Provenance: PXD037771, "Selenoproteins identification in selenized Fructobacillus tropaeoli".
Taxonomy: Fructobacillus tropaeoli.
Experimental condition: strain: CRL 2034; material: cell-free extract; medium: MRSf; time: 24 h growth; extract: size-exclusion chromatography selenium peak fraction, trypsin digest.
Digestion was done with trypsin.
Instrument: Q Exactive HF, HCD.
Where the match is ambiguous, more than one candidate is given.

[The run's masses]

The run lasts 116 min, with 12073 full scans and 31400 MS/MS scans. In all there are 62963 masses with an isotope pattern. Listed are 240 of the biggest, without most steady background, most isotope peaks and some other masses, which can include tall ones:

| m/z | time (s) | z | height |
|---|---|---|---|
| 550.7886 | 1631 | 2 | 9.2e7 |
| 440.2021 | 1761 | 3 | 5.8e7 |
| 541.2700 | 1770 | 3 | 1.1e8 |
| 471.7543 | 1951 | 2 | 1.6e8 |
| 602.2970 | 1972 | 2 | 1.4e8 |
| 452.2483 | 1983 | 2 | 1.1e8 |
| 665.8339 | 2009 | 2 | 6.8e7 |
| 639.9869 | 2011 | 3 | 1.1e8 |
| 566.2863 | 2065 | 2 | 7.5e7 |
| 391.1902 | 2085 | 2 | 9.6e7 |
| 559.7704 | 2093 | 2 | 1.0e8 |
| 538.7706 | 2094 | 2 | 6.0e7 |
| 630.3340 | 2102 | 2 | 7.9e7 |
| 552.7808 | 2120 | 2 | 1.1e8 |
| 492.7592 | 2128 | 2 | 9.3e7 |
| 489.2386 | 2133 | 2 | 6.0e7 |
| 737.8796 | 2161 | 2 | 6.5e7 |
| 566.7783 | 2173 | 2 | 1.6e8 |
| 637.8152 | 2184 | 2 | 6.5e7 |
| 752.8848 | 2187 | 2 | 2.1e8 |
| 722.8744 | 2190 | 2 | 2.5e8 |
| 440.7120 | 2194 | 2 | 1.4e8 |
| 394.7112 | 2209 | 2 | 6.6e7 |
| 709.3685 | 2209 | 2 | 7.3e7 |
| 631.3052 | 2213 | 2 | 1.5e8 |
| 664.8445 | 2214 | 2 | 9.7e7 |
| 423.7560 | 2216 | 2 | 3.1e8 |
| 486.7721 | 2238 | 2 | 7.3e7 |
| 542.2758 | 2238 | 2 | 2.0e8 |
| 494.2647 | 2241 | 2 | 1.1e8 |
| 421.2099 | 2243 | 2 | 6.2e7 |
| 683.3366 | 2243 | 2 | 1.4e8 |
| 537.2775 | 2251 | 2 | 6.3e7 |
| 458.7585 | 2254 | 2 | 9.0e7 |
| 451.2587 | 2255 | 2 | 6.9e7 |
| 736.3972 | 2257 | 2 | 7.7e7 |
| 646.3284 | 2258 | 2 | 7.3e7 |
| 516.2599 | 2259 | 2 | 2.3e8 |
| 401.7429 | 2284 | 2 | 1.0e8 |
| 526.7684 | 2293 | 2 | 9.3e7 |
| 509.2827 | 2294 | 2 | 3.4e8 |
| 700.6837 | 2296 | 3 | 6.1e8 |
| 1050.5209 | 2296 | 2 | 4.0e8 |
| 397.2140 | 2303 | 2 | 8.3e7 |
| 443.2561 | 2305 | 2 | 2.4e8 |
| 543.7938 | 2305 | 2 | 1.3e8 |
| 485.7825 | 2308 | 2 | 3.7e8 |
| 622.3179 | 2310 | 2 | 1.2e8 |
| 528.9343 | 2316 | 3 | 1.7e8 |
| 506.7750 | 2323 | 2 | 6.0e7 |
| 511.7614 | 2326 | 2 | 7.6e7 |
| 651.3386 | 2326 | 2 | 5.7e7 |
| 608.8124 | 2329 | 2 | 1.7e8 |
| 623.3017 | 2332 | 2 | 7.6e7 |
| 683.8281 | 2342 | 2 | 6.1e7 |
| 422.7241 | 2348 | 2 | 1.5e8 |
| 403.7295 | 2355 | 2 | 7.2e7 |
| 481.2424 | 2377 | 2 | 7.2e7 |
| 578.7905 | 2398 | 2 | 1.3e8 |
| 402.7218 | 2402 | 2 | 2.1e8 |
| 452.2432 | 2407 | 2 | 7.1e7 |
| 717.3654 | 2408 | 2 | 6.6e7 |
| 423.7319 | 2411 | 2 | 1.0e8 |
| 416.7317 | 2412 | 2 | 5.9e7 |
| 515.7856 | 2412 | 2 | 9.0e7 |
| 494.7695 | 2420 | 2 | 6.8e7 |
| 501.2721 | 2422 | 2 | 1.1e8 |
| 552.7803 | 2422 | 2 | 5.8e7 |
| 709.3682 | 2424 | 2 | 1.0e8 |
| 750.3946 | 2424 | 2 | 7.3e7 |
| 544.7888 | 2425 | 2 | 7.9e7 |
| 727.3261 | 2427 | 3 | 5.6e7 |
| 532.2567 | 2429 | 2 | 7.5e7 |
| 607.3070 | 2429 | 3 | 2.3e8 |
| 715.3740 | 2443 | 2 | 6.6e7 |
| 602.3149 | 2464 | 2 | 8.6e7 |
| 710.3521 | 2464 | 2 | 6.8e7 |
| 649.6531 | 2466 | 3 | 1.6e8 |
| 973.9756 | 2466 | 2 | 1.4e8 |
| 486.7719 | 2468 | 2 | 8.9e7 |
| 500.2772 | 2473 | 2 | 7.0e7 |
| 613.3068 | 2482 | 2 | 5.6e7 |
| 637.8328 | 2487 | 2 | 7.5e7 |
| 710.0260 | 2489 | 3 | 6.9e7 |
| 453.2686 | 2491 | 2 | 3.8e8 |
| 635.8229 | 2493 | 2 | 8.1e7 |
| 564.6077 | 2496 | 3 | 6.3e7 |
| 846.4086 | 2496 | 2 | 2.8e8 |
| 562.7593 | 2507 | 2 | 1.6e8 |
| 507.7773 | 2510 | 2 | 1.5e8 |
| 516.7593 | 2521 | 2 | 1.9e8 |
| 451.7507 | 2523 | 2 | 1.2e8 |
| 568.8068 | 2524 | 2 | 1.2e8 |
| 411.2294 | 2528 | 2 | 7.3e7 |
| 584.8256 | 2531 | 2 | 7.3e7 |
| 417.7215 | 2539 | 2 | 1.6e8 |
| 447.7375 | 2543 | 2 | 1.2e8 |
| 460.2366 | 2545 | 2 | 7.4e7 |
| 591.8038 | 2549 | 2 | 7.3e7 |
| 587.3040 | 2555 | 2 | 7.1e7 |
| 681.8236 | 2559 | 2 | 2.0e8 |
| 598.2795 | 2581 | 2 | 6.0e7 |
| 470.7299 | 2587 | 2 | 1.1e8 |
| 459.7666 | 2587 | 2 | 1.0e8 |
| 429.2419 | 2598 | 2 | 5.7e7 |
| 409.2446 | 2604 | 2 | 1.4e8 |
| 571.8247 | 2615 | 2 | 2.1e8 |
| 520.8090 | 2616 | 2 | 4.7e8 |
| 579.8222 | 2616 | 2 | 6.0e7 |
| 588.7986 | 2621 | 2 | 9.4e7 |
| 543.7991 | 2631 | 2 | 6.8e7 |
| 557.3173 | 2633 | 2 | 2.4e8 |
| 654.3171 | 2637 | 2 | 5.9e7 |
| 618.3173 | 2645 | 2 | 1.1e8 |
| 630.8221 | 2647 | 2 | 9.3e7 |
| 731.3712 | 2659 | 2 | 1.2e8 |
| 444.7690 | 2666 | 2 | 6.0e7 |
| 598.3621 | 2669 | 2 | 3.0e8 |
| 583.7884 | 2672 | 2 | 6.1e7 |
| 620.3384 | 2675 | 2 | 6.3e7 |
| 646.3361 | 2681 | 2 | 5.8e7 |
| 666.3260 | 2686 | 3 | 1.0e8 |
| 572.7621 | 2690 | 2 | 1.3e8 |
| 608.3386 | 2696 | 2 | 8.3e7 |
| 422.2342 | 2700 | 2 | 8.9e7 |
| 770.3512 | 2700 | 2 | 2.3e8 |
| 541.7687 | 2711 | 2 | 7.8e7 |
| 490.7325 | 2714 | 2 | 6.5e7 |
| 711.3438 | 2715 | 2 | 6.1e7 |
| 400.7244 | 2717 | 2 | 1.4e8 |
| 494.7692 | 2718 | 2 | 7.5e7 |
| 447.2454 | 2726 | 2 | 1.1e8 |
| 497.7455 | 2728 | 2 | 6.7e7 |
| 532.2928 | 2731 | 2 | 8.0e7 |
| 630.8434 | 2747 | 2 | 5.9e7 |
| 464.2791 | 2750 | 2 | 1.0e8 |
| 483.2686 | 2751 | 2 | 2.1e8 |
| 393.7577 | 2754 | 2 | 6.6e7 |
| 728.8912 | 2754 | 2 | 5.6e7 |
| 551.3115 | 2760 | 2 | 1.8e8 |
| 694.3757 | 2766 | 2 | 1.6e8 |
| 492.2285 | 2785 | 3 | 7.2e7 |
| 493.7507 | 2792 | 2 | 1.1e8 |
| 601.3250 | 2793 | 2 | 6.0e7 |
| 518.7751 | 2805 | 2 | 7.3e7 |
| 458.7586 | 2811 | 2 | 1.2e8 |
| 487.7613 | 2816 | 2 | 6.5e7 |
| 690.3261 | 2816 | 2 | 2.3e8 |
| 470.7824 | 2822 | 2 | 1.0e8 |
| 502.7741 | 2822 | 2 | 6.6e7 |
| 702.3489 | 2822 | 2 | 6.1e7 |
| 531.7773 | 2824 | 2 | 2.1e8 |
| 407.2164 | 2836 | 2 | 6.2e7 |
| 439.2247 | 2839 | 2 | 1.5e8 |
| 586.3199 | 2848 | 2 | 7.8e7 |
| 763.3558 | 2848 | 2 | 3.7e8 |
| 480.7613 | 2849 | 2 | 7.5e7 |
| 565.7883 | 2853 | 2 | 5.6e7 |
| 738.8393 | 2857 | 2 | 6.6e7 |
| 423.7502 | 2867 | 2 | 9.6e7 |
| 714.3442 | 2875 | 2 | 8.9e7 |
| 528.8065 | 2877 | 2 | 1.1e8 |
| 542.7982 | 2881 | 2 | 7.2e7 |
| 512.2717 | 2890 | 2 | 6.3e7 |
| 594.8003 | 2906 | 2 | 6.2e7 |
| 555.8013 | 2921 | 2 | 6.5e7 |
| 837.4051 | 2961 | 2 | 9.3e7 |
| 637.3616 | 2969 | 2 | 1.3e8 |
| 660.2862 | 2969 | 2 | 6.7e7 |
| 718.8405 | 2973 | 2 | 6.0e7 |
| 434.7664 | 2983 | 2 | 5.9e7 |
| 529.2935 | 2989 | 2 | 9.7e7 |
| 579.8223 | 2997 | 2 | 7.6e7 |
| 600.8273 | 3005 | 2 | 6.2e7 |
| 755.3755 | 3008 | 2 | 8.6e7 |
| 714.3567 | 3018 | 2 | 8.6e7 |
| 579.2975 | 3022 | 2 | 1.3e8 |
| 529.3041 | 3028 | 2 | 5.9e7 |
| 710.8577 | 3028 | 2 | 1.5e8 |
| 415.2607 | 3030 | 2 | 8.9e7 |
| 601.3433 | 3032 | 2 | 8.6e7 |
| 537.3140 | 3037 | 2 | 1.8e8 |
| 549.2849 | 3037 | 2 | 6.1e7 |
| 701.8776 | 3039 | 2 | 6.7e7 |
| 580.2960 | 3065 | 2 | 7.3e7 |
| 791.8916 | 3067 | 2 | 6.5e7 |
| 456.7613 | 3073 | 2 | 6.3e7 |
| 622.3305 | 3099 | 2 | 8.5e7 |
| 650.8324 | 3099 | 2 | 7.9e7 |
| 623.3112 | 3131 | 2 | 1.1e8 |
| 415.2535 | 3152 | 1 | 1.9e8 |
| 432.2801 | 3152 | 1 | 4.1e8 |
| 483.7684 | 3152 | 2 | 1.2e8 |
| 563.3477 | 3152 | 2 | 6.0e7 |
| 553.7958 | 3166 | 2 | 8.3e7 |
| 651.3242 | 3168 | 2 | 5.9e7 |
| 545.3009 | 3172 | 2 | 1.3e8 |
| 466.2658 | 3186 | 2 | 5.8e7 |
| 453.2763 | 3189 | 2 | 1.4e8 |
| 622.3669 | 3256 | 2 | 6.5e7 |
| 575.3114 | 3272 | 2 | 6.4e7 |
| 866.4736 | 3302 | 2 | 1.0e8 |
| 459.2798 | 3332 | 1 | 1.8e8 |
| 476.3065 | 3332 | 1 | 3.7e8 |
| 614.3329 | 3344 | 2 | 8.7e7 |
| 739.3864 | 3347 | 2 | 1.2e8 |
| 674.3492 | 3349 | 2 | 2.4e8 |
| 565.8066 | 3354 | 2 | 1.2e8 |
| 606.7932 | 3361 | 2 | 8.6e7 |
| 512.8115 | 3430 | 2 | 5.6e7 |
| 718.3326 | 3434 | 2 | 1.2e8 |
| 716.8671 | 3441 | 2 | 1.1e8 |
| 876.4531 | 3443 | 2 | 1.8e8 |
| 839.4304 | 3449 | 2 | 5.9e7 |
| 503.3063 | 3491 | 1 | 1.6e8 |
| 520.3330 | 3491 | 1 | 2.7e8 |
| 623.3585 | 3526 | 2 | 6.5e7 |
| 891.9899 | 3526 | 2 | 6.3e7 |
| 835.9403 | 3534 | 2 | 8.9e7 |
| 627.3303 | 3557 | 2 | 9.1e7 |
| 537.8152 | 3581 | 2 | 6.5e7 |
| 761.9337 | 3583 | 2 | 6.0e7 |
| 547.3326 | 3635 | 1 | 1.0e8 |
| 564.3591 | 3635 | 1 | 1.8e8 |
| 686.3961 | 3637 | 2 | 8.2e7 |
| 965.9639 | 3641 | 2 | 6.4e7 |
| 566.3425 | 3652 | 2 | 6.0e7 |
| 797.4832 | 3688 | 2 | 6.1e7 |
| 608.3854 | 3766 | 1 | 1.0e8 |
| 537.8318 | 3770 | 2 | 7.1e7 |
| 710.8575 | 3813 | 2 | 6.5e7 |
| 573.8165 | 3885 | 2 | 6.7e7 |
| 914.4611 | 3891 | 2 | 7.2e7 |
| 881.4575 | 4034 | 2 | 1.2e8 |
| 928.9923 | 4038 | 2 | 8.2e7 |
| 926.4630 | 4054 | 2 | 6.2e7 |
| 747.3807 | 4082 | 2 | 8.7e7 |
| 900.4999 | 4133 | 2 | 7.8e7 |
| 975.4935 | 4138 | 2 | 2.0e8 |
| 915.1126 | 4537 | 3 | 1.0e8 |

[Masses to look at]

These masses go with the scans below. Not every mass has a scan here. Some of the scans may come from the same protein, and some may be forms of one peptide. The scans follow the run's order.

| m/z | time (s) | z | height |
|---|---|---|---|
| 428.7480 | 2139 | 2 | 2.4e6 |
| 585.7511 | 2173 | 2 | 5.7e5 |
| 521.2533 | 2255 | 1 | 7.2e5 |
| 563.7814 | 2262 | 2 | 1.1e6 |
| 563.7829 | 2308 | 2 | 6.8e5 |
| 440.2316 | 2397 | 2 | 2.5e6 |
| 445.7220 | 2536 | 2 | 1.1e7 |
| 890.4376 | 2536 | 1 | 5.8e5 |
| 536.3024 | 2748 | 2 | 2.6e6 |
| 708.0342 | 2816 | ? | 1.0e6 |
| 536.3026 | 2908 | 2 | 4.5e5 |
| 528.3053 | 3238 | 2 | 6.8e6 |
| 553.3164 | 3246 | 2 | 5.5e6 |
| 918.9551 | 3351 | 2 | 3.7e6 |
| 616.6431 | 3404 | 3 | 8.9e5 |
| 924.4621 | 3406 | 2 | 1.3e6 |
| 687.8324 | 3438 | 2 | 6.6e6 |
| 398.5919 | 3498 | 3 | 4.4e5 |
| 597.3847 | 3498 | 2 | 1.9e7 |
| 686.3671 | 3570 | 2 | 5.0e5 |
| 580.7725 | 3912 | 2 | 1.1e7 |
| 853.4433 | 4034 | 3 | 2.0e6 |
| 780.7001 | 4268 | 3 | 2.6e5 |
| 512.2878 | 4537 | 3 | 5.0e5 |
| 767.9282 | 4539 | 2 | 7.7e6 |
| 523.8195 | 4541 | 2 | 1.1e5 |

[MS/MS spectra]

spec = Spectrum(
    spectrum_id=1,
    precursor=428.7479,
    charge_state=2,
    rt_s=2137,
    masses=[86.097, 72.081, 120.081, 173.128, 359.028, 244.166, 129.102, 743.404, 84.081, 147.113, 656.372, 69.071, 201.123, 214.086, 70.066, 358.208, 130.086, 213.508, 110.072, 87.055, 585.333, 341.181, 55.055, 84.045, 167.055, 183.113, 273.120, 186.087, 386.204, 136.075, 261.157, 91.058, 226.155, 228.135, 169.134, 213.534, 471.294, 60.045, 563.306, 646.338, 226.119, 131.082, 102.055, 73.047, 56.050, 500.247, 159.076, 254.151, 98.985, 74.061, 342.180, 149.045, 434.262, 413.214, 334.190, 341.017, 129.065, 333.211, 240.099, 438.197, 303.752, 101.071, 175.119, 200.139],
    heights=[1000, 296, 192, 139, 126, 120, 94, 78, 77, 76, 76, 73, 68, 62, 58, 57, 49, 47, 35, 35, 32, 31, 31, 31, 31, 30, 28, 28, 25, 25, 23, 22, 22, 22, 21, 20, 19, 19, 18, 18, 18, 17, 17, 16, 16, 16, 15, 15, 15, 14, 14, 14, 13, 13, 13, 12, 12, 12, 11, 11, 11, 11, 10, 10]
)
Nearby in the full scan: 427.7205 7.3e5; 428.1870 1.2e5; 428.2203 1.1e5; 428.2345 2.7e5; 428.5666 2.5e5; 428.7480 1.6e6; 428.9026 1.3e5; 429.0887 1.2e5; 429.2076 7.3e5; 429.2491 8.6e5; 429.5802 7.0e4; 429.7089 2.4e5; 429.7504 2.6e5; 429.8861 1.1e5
First choice: ISANLNPK, probability 0.99
Source protein: DedA/Tvp38 family (DedA) (FTRO_0013500, A0A3F3HDL7)
Matched peaks: 60.045: imm S | 70.066: imm P | 84.081: imm K-NH3 | 86.097: imm L/I | 87.055: imm N | 129.102: y1-H2O | 130.086: y1-NH3 | 131.082: int(SA-CO) | 147.113: y1 | 159.076: int(SA) | 173.128: a2 | 183.113: b2-H2O | 186.087: int(AN) | 200.139: int(NL-CO) | 201.123: b2 | 226.155: y2-H2O | 228.135: int(NL) | 244.166: y2 | 254.151: b3-H2O | 273.120: int(SAN) | 341.181: y3-NH3 | 358.208: y3 | 386.204: b4 | 413.214: int(ANLN) | 471.294: y4 | 585.333: y5 | 656.372: y6 | 743.404: y7

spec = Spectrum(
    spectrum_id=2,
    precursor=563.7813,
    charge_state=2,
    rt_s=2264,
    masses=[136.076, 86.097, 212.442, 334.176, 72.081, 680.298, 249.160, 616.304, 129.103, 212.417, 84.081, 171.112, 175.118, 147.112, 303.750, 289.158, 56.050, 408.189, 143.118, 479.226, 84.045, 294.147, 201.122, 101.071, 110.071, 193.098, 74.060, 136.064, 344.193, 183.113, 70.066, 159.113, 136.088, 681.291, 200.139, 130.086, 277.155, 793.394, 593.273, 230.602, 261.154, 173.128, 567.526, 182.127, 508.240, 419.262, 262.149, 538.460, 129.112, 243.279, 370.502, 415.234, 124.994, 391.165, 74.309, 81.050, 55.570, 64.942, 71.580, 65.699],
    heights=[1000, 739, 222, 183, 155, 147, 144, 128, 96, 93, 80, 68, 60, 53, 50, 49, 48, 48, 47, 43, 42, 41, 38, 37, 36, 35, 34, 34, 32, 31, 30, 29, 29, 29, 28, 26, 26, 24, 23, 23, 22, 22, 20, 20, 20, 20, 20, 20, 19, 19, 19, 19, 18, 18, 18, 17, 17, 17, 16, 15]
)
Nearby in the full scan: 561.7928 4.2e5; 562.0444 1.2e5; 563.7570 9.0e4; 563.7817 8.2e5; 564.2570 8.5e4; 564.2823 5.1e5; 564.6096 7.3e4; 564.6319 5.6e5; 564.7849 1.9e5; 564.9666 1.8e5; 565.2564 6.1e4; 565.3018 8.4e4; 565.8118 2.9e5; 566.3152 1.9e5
First choice: LGYISNSNMK, probability 0.99
Source protein: Phosphate-binding protein (R53137_KAKDMLNK_00406, A0ABM9MQ46)
Matched peaks: 84.081: imm K-NH3 | 86.097: imm L/I | 129.103: y1-H2O | 130.086: y1-NH3 | 136.076: imm Y | 143.118: a2 | 147.112: y1 | 171.112: b2 | 173.128: int(IS-CO) | 183.113: int(IS-H2O) | 201.122: int(IS) | 249.160: int(YI-CO) | 277.155: int(YI) | 334.176: b3 | 479.226: y4 | 593.273: y5 | 680.298: y6

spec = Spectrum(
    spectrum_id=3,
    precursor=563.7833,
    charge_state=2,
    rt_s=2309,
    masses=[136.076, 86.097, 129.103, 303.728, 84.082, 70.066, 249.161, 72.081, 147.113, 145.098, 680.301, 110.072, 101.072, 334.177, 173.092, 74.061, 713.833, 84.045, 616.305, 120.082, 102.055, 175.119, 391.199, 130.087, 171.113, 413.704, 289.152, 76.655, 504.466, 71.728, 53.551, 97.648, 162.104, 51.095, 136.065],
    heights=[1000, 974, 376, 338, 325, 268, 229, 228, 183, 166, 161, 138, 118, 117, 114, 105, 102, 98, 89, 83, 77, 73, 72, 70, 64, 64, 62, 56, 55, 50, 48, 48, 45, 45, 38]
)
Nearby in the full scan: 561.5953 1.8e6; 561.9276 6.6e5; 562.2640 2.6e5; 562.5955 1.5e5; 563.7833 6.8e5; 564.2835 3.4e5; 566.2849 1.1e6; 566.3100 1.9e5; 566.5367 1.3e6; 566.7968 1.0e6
Same precursor as scan 2. The peaks in common include scan 2's b2, b3, y1 and y6.
First choice: LGYISNSNMK, probability 0.90
Source protein: Phosphate-binding protein (R53137_KAKDMLNK_00406, A0ABM9MQ46)
Matched peaks: 84.082: imm K-NH3 | 86.097: imm L/I | 129.103: y1-H2O | 130.087: y1-NH3 | 136.076: imm Y | 147.113: y1 | 171.113: b2 | 334.177: b3 | 680.301: y6

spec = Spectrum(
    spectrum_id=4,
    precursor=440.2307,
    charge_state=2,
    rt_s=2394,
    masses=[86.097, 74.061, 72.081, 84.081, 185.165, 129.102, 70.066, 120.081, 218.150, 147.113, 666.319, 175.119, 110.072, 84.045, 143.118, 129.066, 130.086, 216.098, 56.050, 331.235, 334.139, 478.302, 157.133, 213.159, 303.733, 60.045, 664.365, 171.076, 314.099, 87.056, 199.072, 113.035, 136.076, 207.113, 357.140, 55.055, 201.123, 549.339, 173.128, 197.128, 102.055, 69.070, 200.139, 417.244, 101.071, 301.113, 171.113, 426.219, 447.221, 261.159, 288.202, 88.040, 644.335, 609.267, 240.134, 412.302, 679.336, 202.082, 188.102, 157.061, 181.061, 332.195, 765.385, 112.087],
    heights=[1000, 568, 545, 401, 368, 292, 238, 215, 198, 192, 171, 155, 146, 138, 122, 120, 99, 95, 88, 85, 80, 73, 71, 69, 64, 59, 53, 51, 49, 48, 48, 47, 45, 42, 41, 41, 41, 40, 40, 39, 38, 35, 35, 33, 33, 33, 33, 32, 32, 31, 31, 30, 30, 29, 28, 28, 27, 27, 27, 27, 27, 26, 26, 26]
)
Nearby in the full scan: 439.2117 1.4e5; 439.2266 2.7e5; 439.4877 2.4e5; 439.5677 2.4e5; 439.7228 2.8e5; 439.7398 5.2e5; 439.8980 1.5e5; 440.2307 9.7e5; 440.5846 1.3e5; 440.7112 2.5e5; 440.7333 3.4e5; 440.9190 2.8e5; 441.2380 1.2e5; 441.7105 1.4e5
First choice: TNDAFLAK, probability 0.99
Source protein: Putative gluconeogenesis factor (FTRO_0060380, A0A3F3H4D4)
Matched peaks: 74.061: a1 | 84.081: imm K-NH3 | 86.097: imm L/I | 87.056: imm N | 88.040: imm D | 120.081: imm F | 129.102: y1-H2O | 130.086: y1-NH3 | 147.113: y1 | 188.102: a2 | 199.072: b2-NH3 | 200.139: y2-H2O | 201.123: y2-NH3 | 216.098: b2 | 218.150: y2 | 301.113: int(NDA) | 314.099: b3-NH3 | 331.235: y3 | 332.195: int(AFL) | 334.139: int(DAF) | 447.221: int(DAFL) | 478.302: y4 | 549.339: y5 | 664.365: y6

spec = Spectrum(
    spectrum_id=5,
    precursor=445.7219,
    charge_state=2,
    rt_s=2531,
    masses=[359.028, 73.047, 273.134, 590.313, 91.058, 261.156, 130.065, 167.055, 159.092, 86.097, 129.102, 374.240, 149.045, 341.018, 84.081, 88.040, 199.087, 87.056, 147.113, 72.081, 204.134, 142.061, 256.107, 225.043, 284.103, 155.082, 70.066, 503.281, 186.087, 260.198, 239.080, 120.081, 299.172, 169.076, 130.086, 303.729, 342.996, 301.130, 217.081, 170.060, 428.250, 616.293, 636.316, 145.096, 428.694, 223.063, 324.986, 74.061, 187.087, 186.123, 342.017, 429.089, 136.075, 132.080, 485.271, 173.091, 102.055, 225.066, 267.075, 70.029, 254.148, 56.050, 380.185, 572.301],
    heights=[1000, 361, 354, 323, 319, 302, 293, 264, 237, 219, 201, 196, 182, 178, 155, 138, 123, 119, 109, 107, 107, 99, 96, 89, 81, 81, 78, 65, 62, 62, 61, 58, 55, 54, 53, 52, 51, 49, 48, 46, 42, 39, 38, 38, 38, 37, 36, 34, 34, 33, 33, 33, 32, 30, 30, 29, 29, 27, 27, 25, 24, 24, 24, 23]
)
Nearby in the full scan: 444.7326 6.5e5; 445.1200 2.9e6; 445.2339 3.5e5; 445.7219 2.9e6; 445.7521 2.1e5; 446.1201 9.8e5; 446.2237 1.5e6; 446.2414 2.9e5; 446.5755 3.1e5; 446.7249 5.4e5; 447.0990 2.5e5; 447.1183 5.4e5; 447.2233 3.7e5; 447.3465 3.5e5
First choice: NWSELGGK, probability 0.99
Source protein: Phosphate-binding protein (R53137_KAKDMLNK_00406, A0ABM9MQ46)
Matched peaks: 84.081: imm K-NH3 | 86.097: imm L/I | 87.056: a1 | 102.055: imm E | 129.102: y1-H2O | 130.086: y1-NH3 | 147.113: y1 | 159.092: imm W | 186.123: y2-H2O | 204.134: y2 | 261.156: y3 | 273.134: a2 | 284.103: b2-NH3 | 301.130: b2 | 374.240: y4 | 380.185: y7-NH3 2+ | 485.271: y5-H2O | 503.281: y5 | 572.301: y6-H2O | 590.313: y6

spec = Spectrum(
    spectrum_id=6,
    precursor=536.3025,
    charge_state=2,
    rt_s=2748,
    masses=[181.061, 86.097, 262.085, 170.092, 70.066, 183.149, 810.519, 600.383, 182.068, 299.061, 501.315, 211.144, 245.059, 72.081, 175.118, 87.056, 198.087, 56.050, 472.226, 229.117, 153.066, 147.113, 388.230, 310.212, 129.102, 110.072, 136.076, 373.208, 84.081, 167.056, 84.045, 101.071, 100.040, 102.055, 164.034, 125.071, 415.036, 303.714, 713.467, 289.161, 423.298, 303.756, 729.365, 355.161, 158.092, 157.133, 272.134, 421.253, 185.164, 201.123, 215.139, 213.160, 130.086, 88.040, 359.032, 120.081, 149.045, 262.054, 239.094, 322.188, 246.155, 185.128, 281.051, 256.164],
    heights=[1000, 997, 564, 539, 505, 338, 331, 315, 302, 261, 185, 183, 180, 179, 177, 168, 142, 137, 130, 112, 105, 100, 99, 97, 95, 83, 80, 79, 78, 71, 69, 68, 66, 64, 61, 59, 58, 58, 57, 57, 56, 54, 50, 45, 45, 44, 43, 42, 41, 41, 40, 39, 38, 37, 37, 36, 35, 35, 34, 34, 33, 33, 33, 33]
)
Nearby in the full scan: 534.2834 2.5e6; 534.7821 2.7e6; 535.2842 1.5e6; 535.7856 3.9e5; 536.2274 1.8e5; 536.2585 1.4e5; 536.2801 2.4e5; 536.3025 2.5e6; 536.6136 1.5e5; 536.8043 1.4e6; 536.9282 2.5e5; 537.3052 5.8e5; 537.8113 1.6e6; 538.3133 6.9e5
First choice: NM(ox)PIVLVNR, probability 0.99
Source protein: Phosphate-binding protein (R53137_KAKDMLNK_00406, A0ABM9MQ46)
Matched peaks: 70.066: imm P | 72.081: imm V | 86.097: imm L/I | 87.056: a1 | 158.092: y1-NH3 | 175.118: y1 | 183.149: int(PI-CO) | 185.164: int(IV-CO) | 198.087: b2-CH4SO | 211.144: int(PI) | 213.160: int(IV) | 245.059: b2-NH3 | 262.085: b2 | 272.134: y2-NH3 | 289.161: y2 | 310.212: int(PIV) | 388.230: y3 | 423.298: int(PIVL) | 472.226: b4 | 501.315: y4 | 600.383: y5 | 713.467: y6 | 810.519: y7

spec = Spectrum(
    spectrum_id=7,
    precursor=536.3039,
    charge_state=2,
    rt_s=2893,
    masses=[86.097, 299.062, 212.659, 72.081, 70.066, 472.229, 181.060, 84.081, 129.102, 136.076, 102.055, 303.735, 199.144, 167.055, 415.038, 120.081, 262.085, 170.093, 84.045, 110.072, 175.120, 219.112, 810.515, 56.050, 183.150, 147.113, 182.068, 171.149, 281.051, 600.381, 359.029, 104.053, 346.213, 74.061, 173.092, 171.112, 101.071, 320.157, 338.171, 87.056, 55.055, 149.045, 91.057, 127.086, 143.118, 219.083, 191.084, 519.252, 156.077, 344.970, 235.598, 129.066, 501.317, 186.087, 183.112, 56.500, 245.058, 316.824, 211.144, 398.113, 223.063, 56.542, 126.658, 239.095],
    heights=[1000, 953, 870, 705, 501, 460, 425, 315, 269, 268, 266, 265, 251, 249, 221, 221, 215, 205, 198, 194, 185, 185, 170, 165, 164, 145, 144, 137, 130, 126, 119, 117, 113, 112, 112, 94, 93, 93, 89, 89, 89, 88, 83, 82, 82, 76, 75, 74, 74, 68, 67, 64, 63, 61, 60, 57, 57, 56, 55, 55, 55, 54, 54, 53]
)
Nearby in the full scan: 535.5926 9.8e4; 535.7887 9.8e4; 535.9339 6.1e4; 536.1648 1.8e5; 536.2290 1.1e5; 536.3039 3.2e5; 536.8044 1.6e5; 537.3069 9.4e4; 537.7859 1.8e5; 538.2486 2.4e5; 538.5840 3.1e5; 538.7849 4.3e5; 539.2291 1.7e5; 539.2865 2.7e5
Same precursor as scan 6, but 2 min later. Shared peaks include that scan's b2, b4, y1, y4, y5 and y7.
First choice: NM(ox)PIVLVNR, probability 0.95
Source protein: Phosphate-binding protein (R53137_KAKDMLNK_00406, A0ABM9MQ46)
Matched peaks: 70.066: imm P | 72.081: imm V | 86.097: imm L/I | 87.056: a1 | 104.053: imm M | 175.120: y1 | 245.058: b2-NH3 | 262.085: b2 | 472.229: b4 | 501.317: y4 | 600.381: y5 | 810.515: y7

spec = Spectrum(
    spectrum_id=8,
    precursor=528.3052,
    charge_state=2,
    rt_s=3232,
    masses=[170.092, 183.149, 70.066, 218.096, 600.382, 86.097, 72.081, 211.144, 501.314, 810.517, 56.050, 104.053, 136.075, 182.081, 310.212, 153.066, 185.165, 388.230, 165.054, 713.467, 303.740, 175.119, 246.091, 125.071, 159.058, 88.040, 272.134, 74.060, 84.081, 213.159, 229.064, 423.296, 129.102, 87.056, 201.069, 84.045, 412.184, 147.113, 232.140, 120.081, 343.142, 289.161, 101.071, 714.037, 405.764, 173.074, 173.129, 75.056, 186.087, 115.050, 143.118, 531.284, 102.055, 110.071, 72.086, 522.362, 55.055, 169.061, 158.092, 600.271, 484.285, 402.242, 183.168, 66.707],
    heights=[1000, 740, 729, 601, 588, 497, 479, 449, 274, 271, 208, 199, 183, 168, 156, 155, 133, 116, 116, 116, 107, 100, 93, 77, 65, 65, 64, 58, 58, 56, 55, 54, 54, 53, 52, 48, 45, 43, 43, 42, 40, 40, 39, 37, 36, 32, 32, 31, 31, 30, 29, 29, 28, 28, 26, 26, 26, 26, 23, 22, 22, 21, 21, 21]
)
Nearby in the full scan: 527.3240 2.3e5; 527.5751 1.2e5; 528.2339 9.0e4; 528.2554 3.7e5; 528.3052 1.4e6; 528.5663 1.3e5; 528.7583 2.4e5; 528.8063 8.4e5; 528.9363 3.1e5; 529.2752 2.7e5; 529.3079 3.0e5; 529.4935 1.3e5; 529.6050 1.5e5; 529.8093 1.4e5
Compared with scan 6, this peptide measures about 15.99 Da lighter. The peaks in common include that scan's y1, y2, y3, y4, y5, y6 and y7. Shifted by that mass: that scan's b2 to 246.091.
First choice: NMPIVLVNR, probability 0.99
Source protein: Phosphate-binding protein (R53137_KAKDMLNK_00406, A0ABM9MQ46)
Matched peaks: 70.066: imm P | 72.081: imm V | 86.097: imm L/I | 87.056: a1 | 104.053: imm M | 158.092: y1-NH3 | 175.119: y1 | 183.149: int(PI-CO) | 185.165: int(IV-CO) | 211.144: int(PI) | 213.159: int(IV) | 218.096: a2 | 229.064: b2-NH3 | 246.091: b2 | 272.134: y2-NH3 | 289.161: y2 | 310.212: int(PIV) | 343.142: b3 | 388.230: y3 | 405.764: y7 2+ | 423.296: int(PIVL) | 484.285: y4-NH3 | 501.314: y4 | 522.362: int(PIVLV) | 600.382: y5 | 713.467: y6 | 810.517: y7

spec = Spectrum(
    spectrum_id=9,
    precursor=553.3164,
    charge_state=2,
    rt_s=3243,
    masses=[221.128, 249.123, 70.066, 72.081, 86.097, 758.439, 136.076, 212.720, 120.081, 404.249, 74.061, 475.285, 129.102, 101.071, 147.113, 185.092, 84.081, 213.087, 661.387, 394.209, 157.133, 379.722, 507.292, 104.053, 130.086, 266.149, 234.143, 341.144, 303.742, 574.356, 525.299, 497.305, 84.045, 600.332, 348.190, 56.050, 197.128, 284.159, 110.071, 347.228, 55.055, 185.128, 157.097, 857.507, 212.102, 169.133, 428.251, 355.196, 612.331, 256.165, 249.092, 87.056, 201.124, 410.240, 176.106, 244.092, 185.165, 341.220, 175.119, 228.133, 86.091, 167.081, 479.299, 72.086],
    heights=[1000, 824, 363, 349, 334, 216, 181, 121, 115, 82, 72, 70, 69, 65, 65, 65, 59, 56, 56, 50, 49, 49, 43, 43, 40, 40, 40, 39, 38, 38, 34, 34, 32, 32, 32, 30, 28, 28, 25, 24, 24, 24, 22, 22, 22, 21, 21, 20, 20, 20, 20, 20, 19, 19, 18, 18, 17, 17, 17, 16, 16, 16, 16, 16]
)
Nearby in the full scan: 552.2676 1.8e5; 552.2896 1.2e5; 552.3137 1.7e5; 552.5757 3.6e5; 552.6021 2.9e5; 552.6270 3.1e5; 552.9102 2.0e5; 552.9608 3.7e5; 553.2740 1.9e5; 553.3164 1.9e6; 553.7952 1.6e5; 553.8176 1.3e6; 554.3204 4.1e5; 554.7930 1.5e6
First choice: TFVPSVAGLSK, probability 0.99
Source protein: DedA family protein (FTRO_0012290, A0A3F3HD09)
Matched peaks: 70.066: imm P | 72.081: imm V | 74.061: a1 | 84.081: imm K-NH3 | 86.097: imm L/I | 120.081: imm F | 129.102: y1-H2O | 130.086: y1-NH3 | 147.113: y1 | 157.097: int(PS-CO) | 167.081: int(PS-H2O) | 169.133: int(VP-CO) | 185.092: int(PS) | 197.128: int(VP) | 201.124: int(LS) | 221.128: a2 | 228.133: int(VAG) | 234.143: y2 | 249.123: b2 | 266.149: int(VPS-H2O) | 284.159: int(VPS) | 341.220: int(VAGL) | 347.228: y3 | 348.190: b3 | 355.196: int(PSVA) | 379.722: y8 2+ | 404.249: y4 | 475.285: y5 | 525.299: int(PSVAGL) | 574.356: y6 | 661.387: y7 | 758.439: y8 | 857.507: y9

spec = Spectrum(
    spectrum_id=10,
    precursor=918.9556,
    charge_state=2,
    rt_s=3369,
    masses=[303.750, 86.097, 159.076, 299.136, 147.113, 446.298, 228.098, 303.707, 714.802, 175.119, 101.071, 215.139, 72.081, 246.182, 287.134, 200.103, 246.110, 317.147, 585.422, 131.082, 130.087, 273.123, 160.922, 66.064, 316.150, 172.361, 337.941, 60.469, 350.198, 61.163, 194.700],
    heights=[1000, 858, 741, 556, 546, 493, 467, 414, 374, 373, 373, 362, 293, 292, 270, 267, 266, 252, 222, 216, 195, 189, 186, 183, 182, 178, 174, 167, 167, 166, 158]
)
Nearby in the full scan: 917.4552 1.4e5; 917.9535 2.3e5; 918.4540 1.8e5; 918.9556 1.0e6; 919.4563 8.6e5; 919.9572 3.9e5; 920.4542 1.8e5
First choice: SASAQEQDSSGMVLSIVK, probability 0.90
Source protein: Phosphate-binding protein (R53137_KAKDMLNK_00406, A0ABM9MQ46)
Matched peaks: 72.081: imm V | 86.097: imm L/I | 101.071: imm Q | 130.087: y1-NH3 | 131.082: a2 | 147.113: y1 | 159.076: b2 | 200.103: int(AQ) | 228.098: b3-H2O | 246.110: b3 | 246.182: y2 | 287.134: int(SAQ) | 299.136: b4-H2O | 317.147: b4 | 446.298: y4

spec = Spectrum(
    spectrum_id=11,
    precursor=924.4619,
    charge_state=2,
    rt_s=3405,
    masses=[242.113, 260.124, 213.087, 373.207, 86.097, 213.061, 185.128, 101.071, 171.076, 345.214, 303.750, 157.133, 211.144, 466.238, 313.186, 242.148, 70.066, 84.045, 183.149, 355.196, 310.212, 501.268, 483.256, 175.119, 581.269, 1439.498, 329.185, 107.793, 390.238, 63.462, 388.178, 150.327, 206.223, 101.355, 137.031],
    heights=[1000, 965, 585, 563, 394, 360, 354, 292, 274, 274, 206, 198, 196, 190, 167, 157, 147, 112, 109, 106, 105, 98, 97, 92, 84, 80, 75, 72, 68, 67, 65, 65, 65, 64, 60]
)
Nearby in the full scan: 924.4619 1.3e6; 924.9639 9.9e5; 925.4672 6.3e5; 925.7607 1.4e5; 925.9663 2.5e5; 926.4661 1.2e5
First choice: STALQPLVEAAGEDYQR, probability 0.90
Source protein: Phosphate-binding protein (R53137_KAKDMLNK_00406, A0ABM9MQ46)
Matched peaks: 70.066: imm P | 84.045: imm E-H2O | 86.097: imm L/I | 101.071: imm Q | 157.133: int(AL-CO) | 171.076: b2-H2O | 175.119: y1 | 183.149: int(PL-CO) | 185.128: int(AL) | 211.144: int(PL) | 242.113: b3-H2O | 242.148: int(LQ) | 260.124: b3 | 310.212: int(PLV) | 313.186: int(ALQ) | 345.214: a4 | 355.196: b4-H2O | 373.207: b4 | 466.238: y3 | 483.256: b5-H2O | 501.268: b5 | 581.269: y4

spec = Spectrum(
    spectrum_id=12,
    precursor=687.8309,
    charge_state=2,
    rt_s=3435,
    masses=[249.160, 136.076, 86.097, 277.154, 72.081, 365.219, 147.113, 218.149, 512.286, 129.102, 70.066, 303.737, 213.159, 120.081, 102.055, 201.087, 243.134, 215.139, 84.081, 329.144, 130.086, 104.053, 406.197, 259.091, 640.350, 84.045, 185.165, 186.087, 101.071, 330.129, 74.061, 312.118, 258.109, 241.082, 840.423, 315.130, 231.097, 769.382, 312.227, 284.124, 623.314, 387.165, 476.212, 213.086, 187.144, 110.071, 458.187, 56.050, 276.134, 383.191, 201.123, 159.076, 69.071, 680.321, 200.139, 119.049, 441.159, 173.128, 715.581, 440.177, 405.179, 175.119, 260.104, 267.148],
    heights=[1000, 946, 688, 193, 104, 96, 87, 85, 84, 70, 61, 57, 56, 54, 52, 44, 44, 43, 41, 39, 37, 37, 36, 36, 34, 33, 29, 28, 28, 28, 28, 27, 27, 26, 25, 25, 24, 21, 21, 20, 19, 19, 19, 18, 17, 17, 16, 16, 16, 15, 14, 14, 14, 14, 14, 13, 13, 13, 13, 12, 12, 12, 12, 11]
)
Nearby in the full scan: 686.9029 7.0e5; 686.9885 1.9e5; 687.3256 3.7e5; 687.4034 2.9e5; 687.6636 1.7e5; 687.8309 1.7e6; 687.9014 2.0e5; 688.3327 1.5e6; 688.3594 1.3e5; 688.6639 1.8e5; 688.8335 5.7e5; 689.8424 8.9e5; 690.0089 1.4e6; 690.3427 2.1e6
First choice: YIEEAEQFFAK, probability 0.99
Source protein: DedA family protein (FTRO_0012290, A0A3F3HD09)
Matched peaks: 84.045: imm E-H2O | 84.081: imm K-NH3 | 86.097: imm L/I | 101.071: imm Q | 102.055: imm E | 120.081: imm F | 129.102: y1-H2O | 130.086: y1-NH3 | 136.076: imm Y | 147.113: y1 | 200.139: y2-H2O | 201.087: int(EA) | 201.123: y2-NH3 | 215.139: int(IE-CO) | 218.149: y2 | 231.097: int(EE-CO) | 241.082: int(EE-H2O) | 243.134: int(IE) | 249.160: a2 | 258.109: int(EQ) | 259.091: int(EE) | 276.134: int(QF) | 277.154: b2 | 312.118: int(EEA-H2O) | 329.144: int(AEQ) | 330.129: int(EEA) | 365.219: y3 | 387.165: int(EQF-H2O) | 405.179: int(EQF) | 406.197: b3 | 458.187: int(EAEQ) | 476.212: int(AEQF) | 512.286: y4 | 623.314: y5-NH3 | 640.350: y5 | 769.382: y6 | 840.423: y7

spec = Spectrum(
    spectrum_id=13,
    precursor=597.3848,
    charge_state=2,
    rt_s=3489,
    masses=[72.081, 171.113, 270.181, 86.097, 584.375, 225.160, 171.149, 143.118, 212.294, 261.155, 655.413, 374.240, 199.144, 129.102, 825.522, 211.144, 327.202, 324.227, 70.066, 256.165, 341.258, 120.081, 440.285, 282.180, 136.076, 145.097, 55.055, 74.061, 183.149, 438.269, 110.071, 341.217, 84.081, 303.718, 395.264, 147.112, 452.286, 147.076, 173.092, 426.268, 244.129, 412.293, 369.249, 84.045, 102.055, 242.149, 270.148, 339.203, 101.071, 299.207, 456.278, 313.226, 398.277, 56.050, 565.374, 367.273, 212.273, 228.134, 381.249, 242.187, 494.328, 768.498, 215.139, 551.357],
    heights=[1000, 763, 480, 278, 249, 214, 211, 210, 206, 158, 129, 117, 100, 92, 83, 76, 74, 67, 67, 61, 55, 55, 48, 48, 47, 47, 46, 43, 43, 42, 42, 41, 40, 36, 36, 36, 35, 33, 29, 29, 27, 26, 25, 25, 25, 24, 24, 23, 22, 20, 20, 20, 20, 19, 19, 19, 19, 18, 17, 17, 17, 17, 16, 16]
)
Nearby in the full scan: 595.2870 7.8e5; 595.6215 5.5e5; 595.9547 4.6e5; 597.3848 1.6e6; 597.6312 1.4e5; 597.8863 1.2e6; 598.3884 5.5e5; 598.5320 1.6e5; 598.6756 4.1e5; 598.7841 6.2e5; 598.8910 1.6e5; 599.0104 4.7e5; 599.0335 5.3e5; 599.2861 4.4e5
First choice: VAVVGIAPIINK, probability 0.99
Source protein: Phosphate-binding protein (R53137_KAKDMLNK_00406, A0ABM9MQ46)
Matched peaks: 70.066: imm P | 72.081: imm V | 84.081: imm K-NH3 | 86.097: imm L/I | 129.102: y1-H2O | 143.118: a2 | 147.112: y1 | 171.113: b2 | 171.149: int(VV-CO) | 183.149: int(PI-CO) | 199.144: int(VV) | 211.144: int(PI) | 228.134: int(IN) | 242.149: int(GIA) | 242.187: a3 | 244.129: y2-NH3 | 256.165: int(VVG) | 261.155: y2 | 270.181: b3 | 282.180: int(IAP) | 324.227: int(PII) | 327.202: int(AVVG) | 339.203: int(GIAP) | 341.217: int(IIN) | 369.249: b4 | 374.240: y3 | 395.264: int(IAPI) | 398.277: a5 | 426.268: b5 | 438.269: int(PIIN) | 584.375: y5 | 655.413: y6 | 768.498: y7 | 825.522: y8

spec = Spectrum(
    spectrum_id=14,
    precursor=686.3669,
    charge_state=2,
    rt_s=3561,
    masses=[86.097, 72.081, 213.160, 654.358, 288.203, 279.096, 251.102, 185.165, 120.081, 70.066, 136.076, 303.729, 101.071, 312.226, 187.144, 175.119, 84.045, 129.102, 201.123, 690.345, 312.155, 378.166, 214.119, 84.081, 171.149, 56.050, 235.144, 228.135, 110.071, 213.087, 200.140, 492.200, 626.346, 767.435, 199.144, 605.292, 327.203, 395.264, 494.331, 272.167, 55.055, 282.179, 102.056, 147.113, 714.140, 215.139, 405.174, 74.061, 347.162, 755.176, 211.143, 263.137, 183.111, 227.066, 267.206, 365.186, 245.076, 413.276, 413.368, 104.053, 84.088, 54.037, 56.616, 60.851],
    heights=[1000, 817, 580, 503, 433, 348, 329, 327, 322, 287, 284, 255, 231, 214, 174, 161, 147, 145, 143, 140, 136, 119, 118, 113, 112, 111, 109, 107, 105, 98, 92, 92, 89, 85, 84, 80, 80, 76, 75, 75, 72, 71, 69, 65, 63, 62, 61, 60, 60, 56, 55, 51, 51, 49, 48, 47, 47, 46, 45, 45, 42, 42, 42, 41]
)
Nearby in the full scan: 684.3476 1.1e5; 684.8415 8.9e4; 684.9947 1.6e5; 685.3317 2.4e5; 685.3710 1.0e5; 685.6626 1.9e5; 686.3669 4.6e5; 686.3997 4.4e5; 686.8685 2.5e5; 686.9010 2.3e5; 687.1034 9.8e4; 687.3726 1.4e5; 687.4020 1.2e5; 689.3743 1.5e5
First choice: DYVNIIPPGDIR, probability 0.99
Source protein: Putative gluconeogenesis factor (FTRO_0060380, A0A3F3H4D4)
Matched peaks: 70.066: imm P | 72.081: imm V | 86.097: imm L/I | 136.076: imm Y | 175.119: y1 | 200.140: int(NI-CO) | 211.143: int(IP) | 214.119: int(VN) | 228.135: int(NI) | 235.144: int(YV-CO) | 251.102: a2 | 263.137: int(YV) | 279.096: b2 | 288.203: y2 | 327.203: int(VNI) | 378.166: b3 | 605.292: b5 | 654.358: y6 | 767.435: y7

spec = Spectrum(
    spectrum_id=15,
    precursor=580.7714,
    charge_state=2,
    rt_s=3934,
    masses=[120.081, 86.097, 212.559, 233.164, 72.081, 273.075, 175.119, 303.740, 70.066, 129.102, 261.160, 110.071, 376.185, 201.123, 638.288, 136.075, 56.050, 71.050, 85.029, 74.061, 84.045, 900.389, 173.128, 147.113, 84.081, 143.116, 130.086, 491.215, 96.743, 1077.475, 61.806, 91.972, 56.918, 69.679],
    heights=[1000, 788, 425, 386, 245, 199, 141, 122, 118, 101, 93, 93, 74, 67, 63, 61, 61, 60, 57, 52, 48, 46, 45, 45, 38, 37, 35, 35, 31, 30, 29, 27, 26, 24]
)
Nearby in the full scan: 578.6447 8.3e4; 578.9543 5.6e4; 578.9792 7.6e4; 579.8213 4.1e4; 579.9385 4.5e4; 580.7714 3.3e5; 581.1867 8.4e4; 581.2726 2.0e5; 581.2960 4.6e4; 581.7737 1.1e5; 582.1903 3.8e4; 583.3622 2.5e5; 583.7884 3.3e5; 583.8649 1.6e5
First choice: FLDFFNSDR, probability 0.99
Source protein: Phosphate-binding protein (R53137_KAKDMLNK_00406, A0ABM9MQ46)
Matched peaks: 86.097: imm L/I | 120.081: imm F | 175.119: y1 | 233.164: a2 | 261.160: b2 | 376.185: b3 | 491.215: y4 | 638.288: y5 | 900.389: y7

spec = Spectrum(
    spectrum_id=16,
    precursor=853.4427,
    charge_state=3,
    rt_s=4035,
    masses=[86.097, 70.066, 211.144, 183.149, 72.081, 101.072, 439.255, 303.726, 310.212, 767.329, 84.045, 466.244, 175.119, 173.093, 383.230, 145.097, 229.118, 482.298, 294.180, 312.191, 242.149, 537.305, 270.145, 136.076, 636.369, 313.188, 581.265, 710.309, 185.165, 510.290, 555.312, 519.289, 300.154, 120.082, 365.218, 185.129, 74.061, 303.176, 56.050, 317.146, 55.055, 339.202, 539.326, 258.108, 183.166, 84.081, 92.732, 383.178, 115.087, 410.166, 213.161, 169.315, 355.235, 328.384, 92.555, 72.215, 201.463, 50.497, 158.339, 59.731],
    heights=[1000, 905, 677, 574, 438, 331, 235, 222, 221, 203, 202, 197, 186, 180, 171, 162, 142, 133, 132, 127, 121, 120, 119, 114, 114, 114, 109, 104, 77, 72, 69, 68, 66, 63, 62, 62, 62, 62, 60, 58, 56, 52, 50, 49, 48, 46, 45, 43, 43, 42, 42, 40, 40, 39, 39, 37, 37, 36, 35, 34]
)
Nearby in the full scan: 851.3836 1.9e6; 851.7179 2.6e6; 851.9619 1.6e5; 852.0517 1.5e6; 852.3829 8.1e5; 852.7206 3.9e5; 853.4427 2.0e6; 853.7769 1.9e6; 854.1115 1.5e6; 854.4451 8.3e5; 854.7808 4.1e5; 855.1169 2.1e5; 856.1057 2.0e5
Compared with scan 11, the neutral mass is about 710.40 Da heavier. Shared peaks include that scan's y1, y3 and y4.
First choice: TAPITAVGSTALQPLVEAAGEDYQR, probability 0.90
Source protein: Phosphate-binding protein (R53137_KAKDMLNK_00406, A0ABM9MQ46)
Matched peaks: 70.066: imm P | 72.081: imm V | 74.061: a1 | 84.045: imm E-H2O | 86.097: imm L/I | 101.072: imm Q | 136.076: imm Y | 145.097: a2 | 173.093: b2 | 175.119: y1 | 183.149: int(PI-CO) | 185.129: int(AL) | 185.165: int(LV-CO) | 211.144: int(PI) | 213.161: int(LV) | 229.118: int(VE) | 242.149: a3 | 258.108: int(AGE) | 270.145: b3 | 294.180: int(PIT-H2O) | 300.154: int(VEA) | 303.176: y2 | 310.212: int(PLV) | 312.191: int(PIT) | 313.188: int(ALQ) | 317.146: int(GSTA) | 339.202: int(LQP) | 355.235: a4 | 365.218: b4-H2O | 383.230: b4 | 439.255: int(PLVE) | 466.244: y3 | 482.298: int(PITAV) | 510.290: int(PLVEA) | 537.305: b6-H2O | 555.312: b6 | 581.265: y4 | 636.369: b7-H2O | 710.309: y5 | 767.329: y6

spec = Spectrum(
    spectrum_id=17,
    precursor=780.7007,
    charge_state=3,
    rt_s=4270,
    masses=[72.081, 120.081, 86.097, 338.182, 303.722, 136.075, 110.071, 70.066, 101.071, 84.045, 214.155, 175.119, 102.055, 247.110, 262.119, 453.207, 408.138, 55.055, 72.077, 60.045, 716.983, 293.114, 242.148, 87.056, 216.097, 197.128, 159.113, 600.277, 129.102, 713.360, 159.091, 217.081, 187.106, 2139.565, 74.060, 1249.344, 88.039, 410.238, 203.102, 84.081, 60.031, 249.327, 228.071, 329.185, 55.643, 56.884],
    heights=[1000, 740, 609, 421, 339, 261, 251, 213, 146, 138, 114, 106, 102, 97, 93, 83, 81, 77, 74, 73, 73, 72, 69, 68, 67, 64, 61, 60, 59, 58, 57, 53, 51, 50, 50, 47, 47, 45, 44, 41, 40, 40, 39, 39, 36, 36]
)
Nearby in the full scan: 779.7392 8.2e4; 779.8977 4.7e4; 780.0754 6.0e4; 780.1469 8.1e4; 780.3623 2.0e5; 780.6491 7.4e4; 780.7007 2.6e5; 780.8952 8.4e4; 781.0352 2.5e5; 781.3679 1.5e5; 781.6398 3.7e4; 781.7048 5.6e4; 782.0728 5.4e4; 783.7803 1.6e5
First choice: QLSVSEYEDVFNSQLFDYR via the M+1 peak, probability 0.90
Source protein: a variant or close relative of 3-hydroxy-3-methylglutaryl CoA synthase (PksG) (R53137_KAKDMLNK_00634, A0ABN9YUE3)
Matched peaks: 60.045: imm S | 72.081: imm V | 84.045: imm E-H2O | 86.097: imm L/I | 87.056: imm N | 88.039: imm D | 101.071: a1 | 102.055: imm E | 120.081: imm F | 136.075: imm Y | 159.113: int(SV-CO) | 175.119: y1 | 187.106: int(SV) | 214.155: a2 | 216.097: int(SQ) | 217.081: int(SE) | 242.148: b2 | 262.119: int(FN) | 293.114: int(EY) | 329.185: b3 | 338.182: y2 | 408.138: int(YED) | 410.238: b4-H2O | 453.207: y3 | 600.277: y4 | 713.360: y5

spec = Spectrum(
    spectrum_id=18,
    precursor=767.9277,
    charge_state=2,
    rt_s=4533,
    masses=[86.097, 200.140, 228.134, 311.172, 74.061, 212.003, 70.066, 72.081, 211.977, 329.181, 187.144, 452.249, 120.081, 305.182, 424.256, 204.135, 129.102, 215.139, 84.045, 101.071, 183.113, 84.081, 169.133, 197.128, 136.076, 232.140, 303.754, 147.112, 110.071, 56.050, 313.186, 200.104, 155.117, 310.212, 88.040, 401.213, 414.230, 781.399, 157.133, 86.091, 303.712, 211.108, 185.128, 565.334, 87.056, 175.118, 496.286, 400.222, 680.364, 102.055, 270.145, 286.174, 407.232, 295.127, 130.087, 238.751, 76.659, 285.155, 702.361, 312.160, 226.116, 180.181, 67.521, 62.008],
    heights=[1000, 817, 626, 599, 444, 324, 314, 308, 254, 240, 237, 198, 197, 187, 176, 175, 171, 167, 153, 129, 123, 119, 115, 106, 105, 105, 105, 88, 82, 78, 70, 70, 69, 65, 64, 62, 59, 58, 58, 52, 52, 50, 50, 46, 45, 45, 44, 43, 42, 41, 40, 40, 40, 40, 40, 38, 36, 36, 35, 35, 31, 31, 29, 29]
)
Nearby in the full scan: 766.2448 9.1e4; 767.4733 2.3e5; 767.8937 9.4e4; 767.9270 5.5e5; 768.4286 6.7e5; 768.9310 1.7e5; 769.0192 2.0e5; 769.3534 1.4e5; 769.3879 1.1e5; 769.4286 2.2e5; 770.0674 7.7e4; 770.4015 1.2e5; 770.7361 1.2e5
First choice: NLTLAQLTDIFTGK, probability 0.99
Source protein: Phosphate-binding protein (R53137_KAKDMLNK_00406, A0ABM9MQ46)
Matched peaks: 74.061: imm T | 84.045: imm Q-NH3 | 84.081: imm K-NH3 | 86.097: imm L/I | 87.056: a1 | 88.040: imm D | 101.071: imm Q | 120.081: imm F | 129.102: y1-H2O | 130.087: y1-NH3 | 147.112: y1 | 157.133: int(LA-CO) | 185.128: int(LA) | 187.144: int(LT-CO) | 197.128: int(LT-H2O) | 200.104: int(AQ) | 200.140: a2 | 204.135: y2 | 211.108: b2-NH3 | 215.139: int(LT) | 228.134: b2 | 286.174: int(TLA) | 305.182: y3 | 311.172: b3-H2O | 312.160: b3-NH3 | 313.186: int(LAQ) | 329.181: b3 | 424.256: b4-H2O | 452.249: y4 | 565.334: y5 | 680.364: y6 | 781.399: y7

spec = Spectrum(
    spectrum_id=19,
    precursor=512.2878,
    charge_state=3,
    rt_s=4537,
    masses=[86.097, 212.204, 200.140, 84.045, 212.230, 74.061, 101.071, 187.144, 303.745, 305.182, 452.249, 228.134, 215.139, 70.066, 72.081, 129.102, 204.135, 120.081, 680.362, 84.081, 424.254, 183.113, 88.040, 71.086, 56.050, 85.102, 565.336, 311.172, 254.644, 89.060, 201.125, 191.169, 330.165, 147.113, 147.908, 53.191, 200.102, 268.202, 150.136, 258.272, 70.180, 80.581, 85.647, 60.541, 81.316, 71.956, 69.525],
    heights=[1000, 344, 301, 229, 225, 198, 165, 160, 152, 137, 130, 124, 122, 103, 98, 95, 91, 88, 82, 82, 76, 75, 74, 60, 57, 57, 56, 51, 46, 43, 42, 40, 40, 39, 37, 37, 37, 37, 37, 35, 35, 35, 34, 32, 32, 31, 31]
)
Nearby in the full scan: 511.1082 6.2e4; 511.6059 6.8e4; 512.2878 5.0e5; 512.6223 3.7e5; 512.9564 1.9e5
The same neutral mass as scan 18, at another charge and at about the same time. Recurring here: scan 18's b2, y1, y2, y3, y4, y5 and y6.
First choice: NLTLAQLTDIFTGK, probability 0.99
Source protein: Phosphate-binding protein (R53137_KAKDMLNK_00406, A0ABM9MQ46)
Matched peaks: 74.061: y1 2+ | 84.045: imm Q-NH3 | 84.081: imm K-NH3 | 86.097: imm L/I | 88.040: imm D | 101.071: imm Q | 120.081: imm F | 129.102: y1-H2O | 147.113: y1 | 187.144: int(LT-CO) | 200.102: int(AQ) | 200.140: a2 | 204.135: y2 | 215.139: int(LT) | 228.134: b2 | 305.182: y3 | 311.172: b3-H2O | 330.165: int(LTD) | 424.254: b4-H2O | 452.249: y4 | 565.336: y5 | 680.362: y6

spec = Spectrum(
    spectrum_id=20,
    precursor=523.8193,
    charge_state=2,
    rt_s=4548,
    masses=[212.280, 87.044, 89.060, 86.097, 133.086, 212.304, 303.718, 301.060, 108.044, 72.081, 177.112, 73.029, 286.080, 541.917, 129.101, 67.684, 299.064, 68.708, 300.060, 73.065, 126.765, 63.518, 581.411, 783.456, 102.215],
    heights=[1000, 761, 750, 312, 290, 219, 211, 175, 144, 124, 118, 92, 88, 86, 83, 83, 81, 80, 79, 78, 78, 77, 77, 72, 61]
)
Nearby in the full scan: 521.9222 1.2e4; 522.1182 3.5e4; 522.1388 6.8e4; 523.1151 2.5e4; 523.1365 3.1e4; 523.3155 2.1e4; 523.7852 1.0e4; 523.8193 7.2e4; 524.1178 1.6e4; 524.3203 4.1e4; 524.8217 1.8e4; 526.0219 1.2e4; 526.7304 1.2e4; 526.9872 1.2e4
First choice: no confident match

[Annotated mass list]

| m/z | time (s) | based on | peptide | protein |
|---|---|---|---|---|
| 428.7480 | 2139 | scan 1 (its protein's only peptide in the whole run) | ISANLNPK | DedA/Tvp38 family (DedA) (A0A3F3HDL7) (rests on one peptide) |
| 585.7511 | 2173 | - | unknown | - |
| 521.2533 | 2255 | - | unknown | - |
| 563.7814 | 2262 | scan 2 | LGYISNSNMK | Phosphate-binding protein (A0ABM9MQ46) |
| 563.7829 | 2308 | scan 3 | LGYISNSNMK | Phosphate-binding protein (A0ABM9MQ46) |
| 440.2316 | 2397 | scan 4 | TNDAFLAK | Putative gluconeogenesis factor (A0A3F3H4D4) |
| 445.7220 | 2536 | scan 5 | NWSELGGK | Phosphate-binding protein (A0ABM9MQ46) |
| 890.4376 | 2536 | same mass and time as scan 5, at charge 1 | NWSELGGK | Phosphate-binding protein (A0ABM9MQ46) |
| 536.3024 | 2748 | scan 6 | NM(ox)PIVLVNR | Phosphate-binding protein (A0ABM9MQ46) |
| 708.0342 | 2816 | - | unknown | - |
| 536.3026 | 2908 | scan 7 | NM(ox)PIVLVNR | Phosphate-binding protein (A0ABM9MQ46) |
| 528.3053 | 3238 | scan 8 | NMPIVLVNR | Phosphate-binding protein (A0ABM9MQ46) |
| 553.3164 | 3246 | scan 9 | TFVPSVAGLSK | DedA family protein (A0A3F3HD09) |
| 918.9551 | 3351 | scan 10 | SASAQEQDSSGMVLSIVK | Phosphate-binding protein (A0ABM9MQ46) |
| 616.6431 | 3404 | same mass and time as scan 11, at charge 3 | STALQPLVEAAGEDYQR | Phosphate-binding protein (A0ABM9MQ46) |
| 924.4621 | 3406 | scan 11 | STALQPLVEAAGEDYQR | Phosphate-binding protein (A0ABM9MQ46) |
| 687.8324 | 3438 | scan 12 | YIEEAEQFFAK | DedA family protein (A0A3F3HD09) |
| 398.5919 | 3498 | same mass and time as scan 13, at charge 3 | VAVVGIAPIINK | Phosphate-binding protein (A0ABM9MQ46) |
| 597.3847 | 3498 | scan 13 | VAVVGIAPIINK | Phosphate-binding protein (A0ABM9MQ46) |
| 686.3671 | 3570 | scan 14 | DYVNIIPPGDIR | Putative gluconeogenesis factor (A0A3F3H4D4) |
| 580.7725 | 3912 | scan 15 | FLDFFNSDR | Phosphate-binding protein (A0ABM9MQ46) |
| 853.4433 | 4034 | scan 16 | TAPITAVGSTALQPLVEAAGEDYQR | Phosphate-binding protein (A0ABM9MQ46) |
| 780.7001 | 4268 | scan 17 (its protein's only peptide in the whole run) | QLSVSEYEDVFNSQLFDYR via the M+1 peak | a variant or close relative of 3-hydroxy-3-methylglutaryl CoA synthase (PksG) (A0ABN9YUE3) (rests on one peptide) |
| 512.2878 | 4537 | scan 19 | NLTLAQLTDIFTGK | Phosphate-binding protein (A0ABM9MQ46) |
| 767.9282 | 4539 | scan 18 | NLTLAQLTDIFTGK | Phosphate-binding protein (A0ABM9MQ46) |
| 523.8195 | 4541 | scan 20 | unknown | - |

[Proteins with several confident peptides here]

- Scans 2, 3, 5, 6, 7, 8, 10, 11, 13, 15, 16, 18 and 19: 9 peptides of Phosphate-binding protein (R53137_KAKDMLNK_00406, A0ABM9MQ46). These scans cover residues 35-59, 110-121, 127-140, 143-159, 179-196, 255-263 and 272-281 of its 296 residues.
- Scans 4 and 14: 2 peptides of Putative gluconeogenesis factor (FTRO_0060380, A0A3F3H4D4). These scans cover residues 46-57 and 80-87 of its 321 residues.
- Scans 9 and 12: 2 peptides of DedA family protein (FTRO_0012290, A0A3F3HD09). These scans cover residues 114-124 and 141-151 of its 219 residues.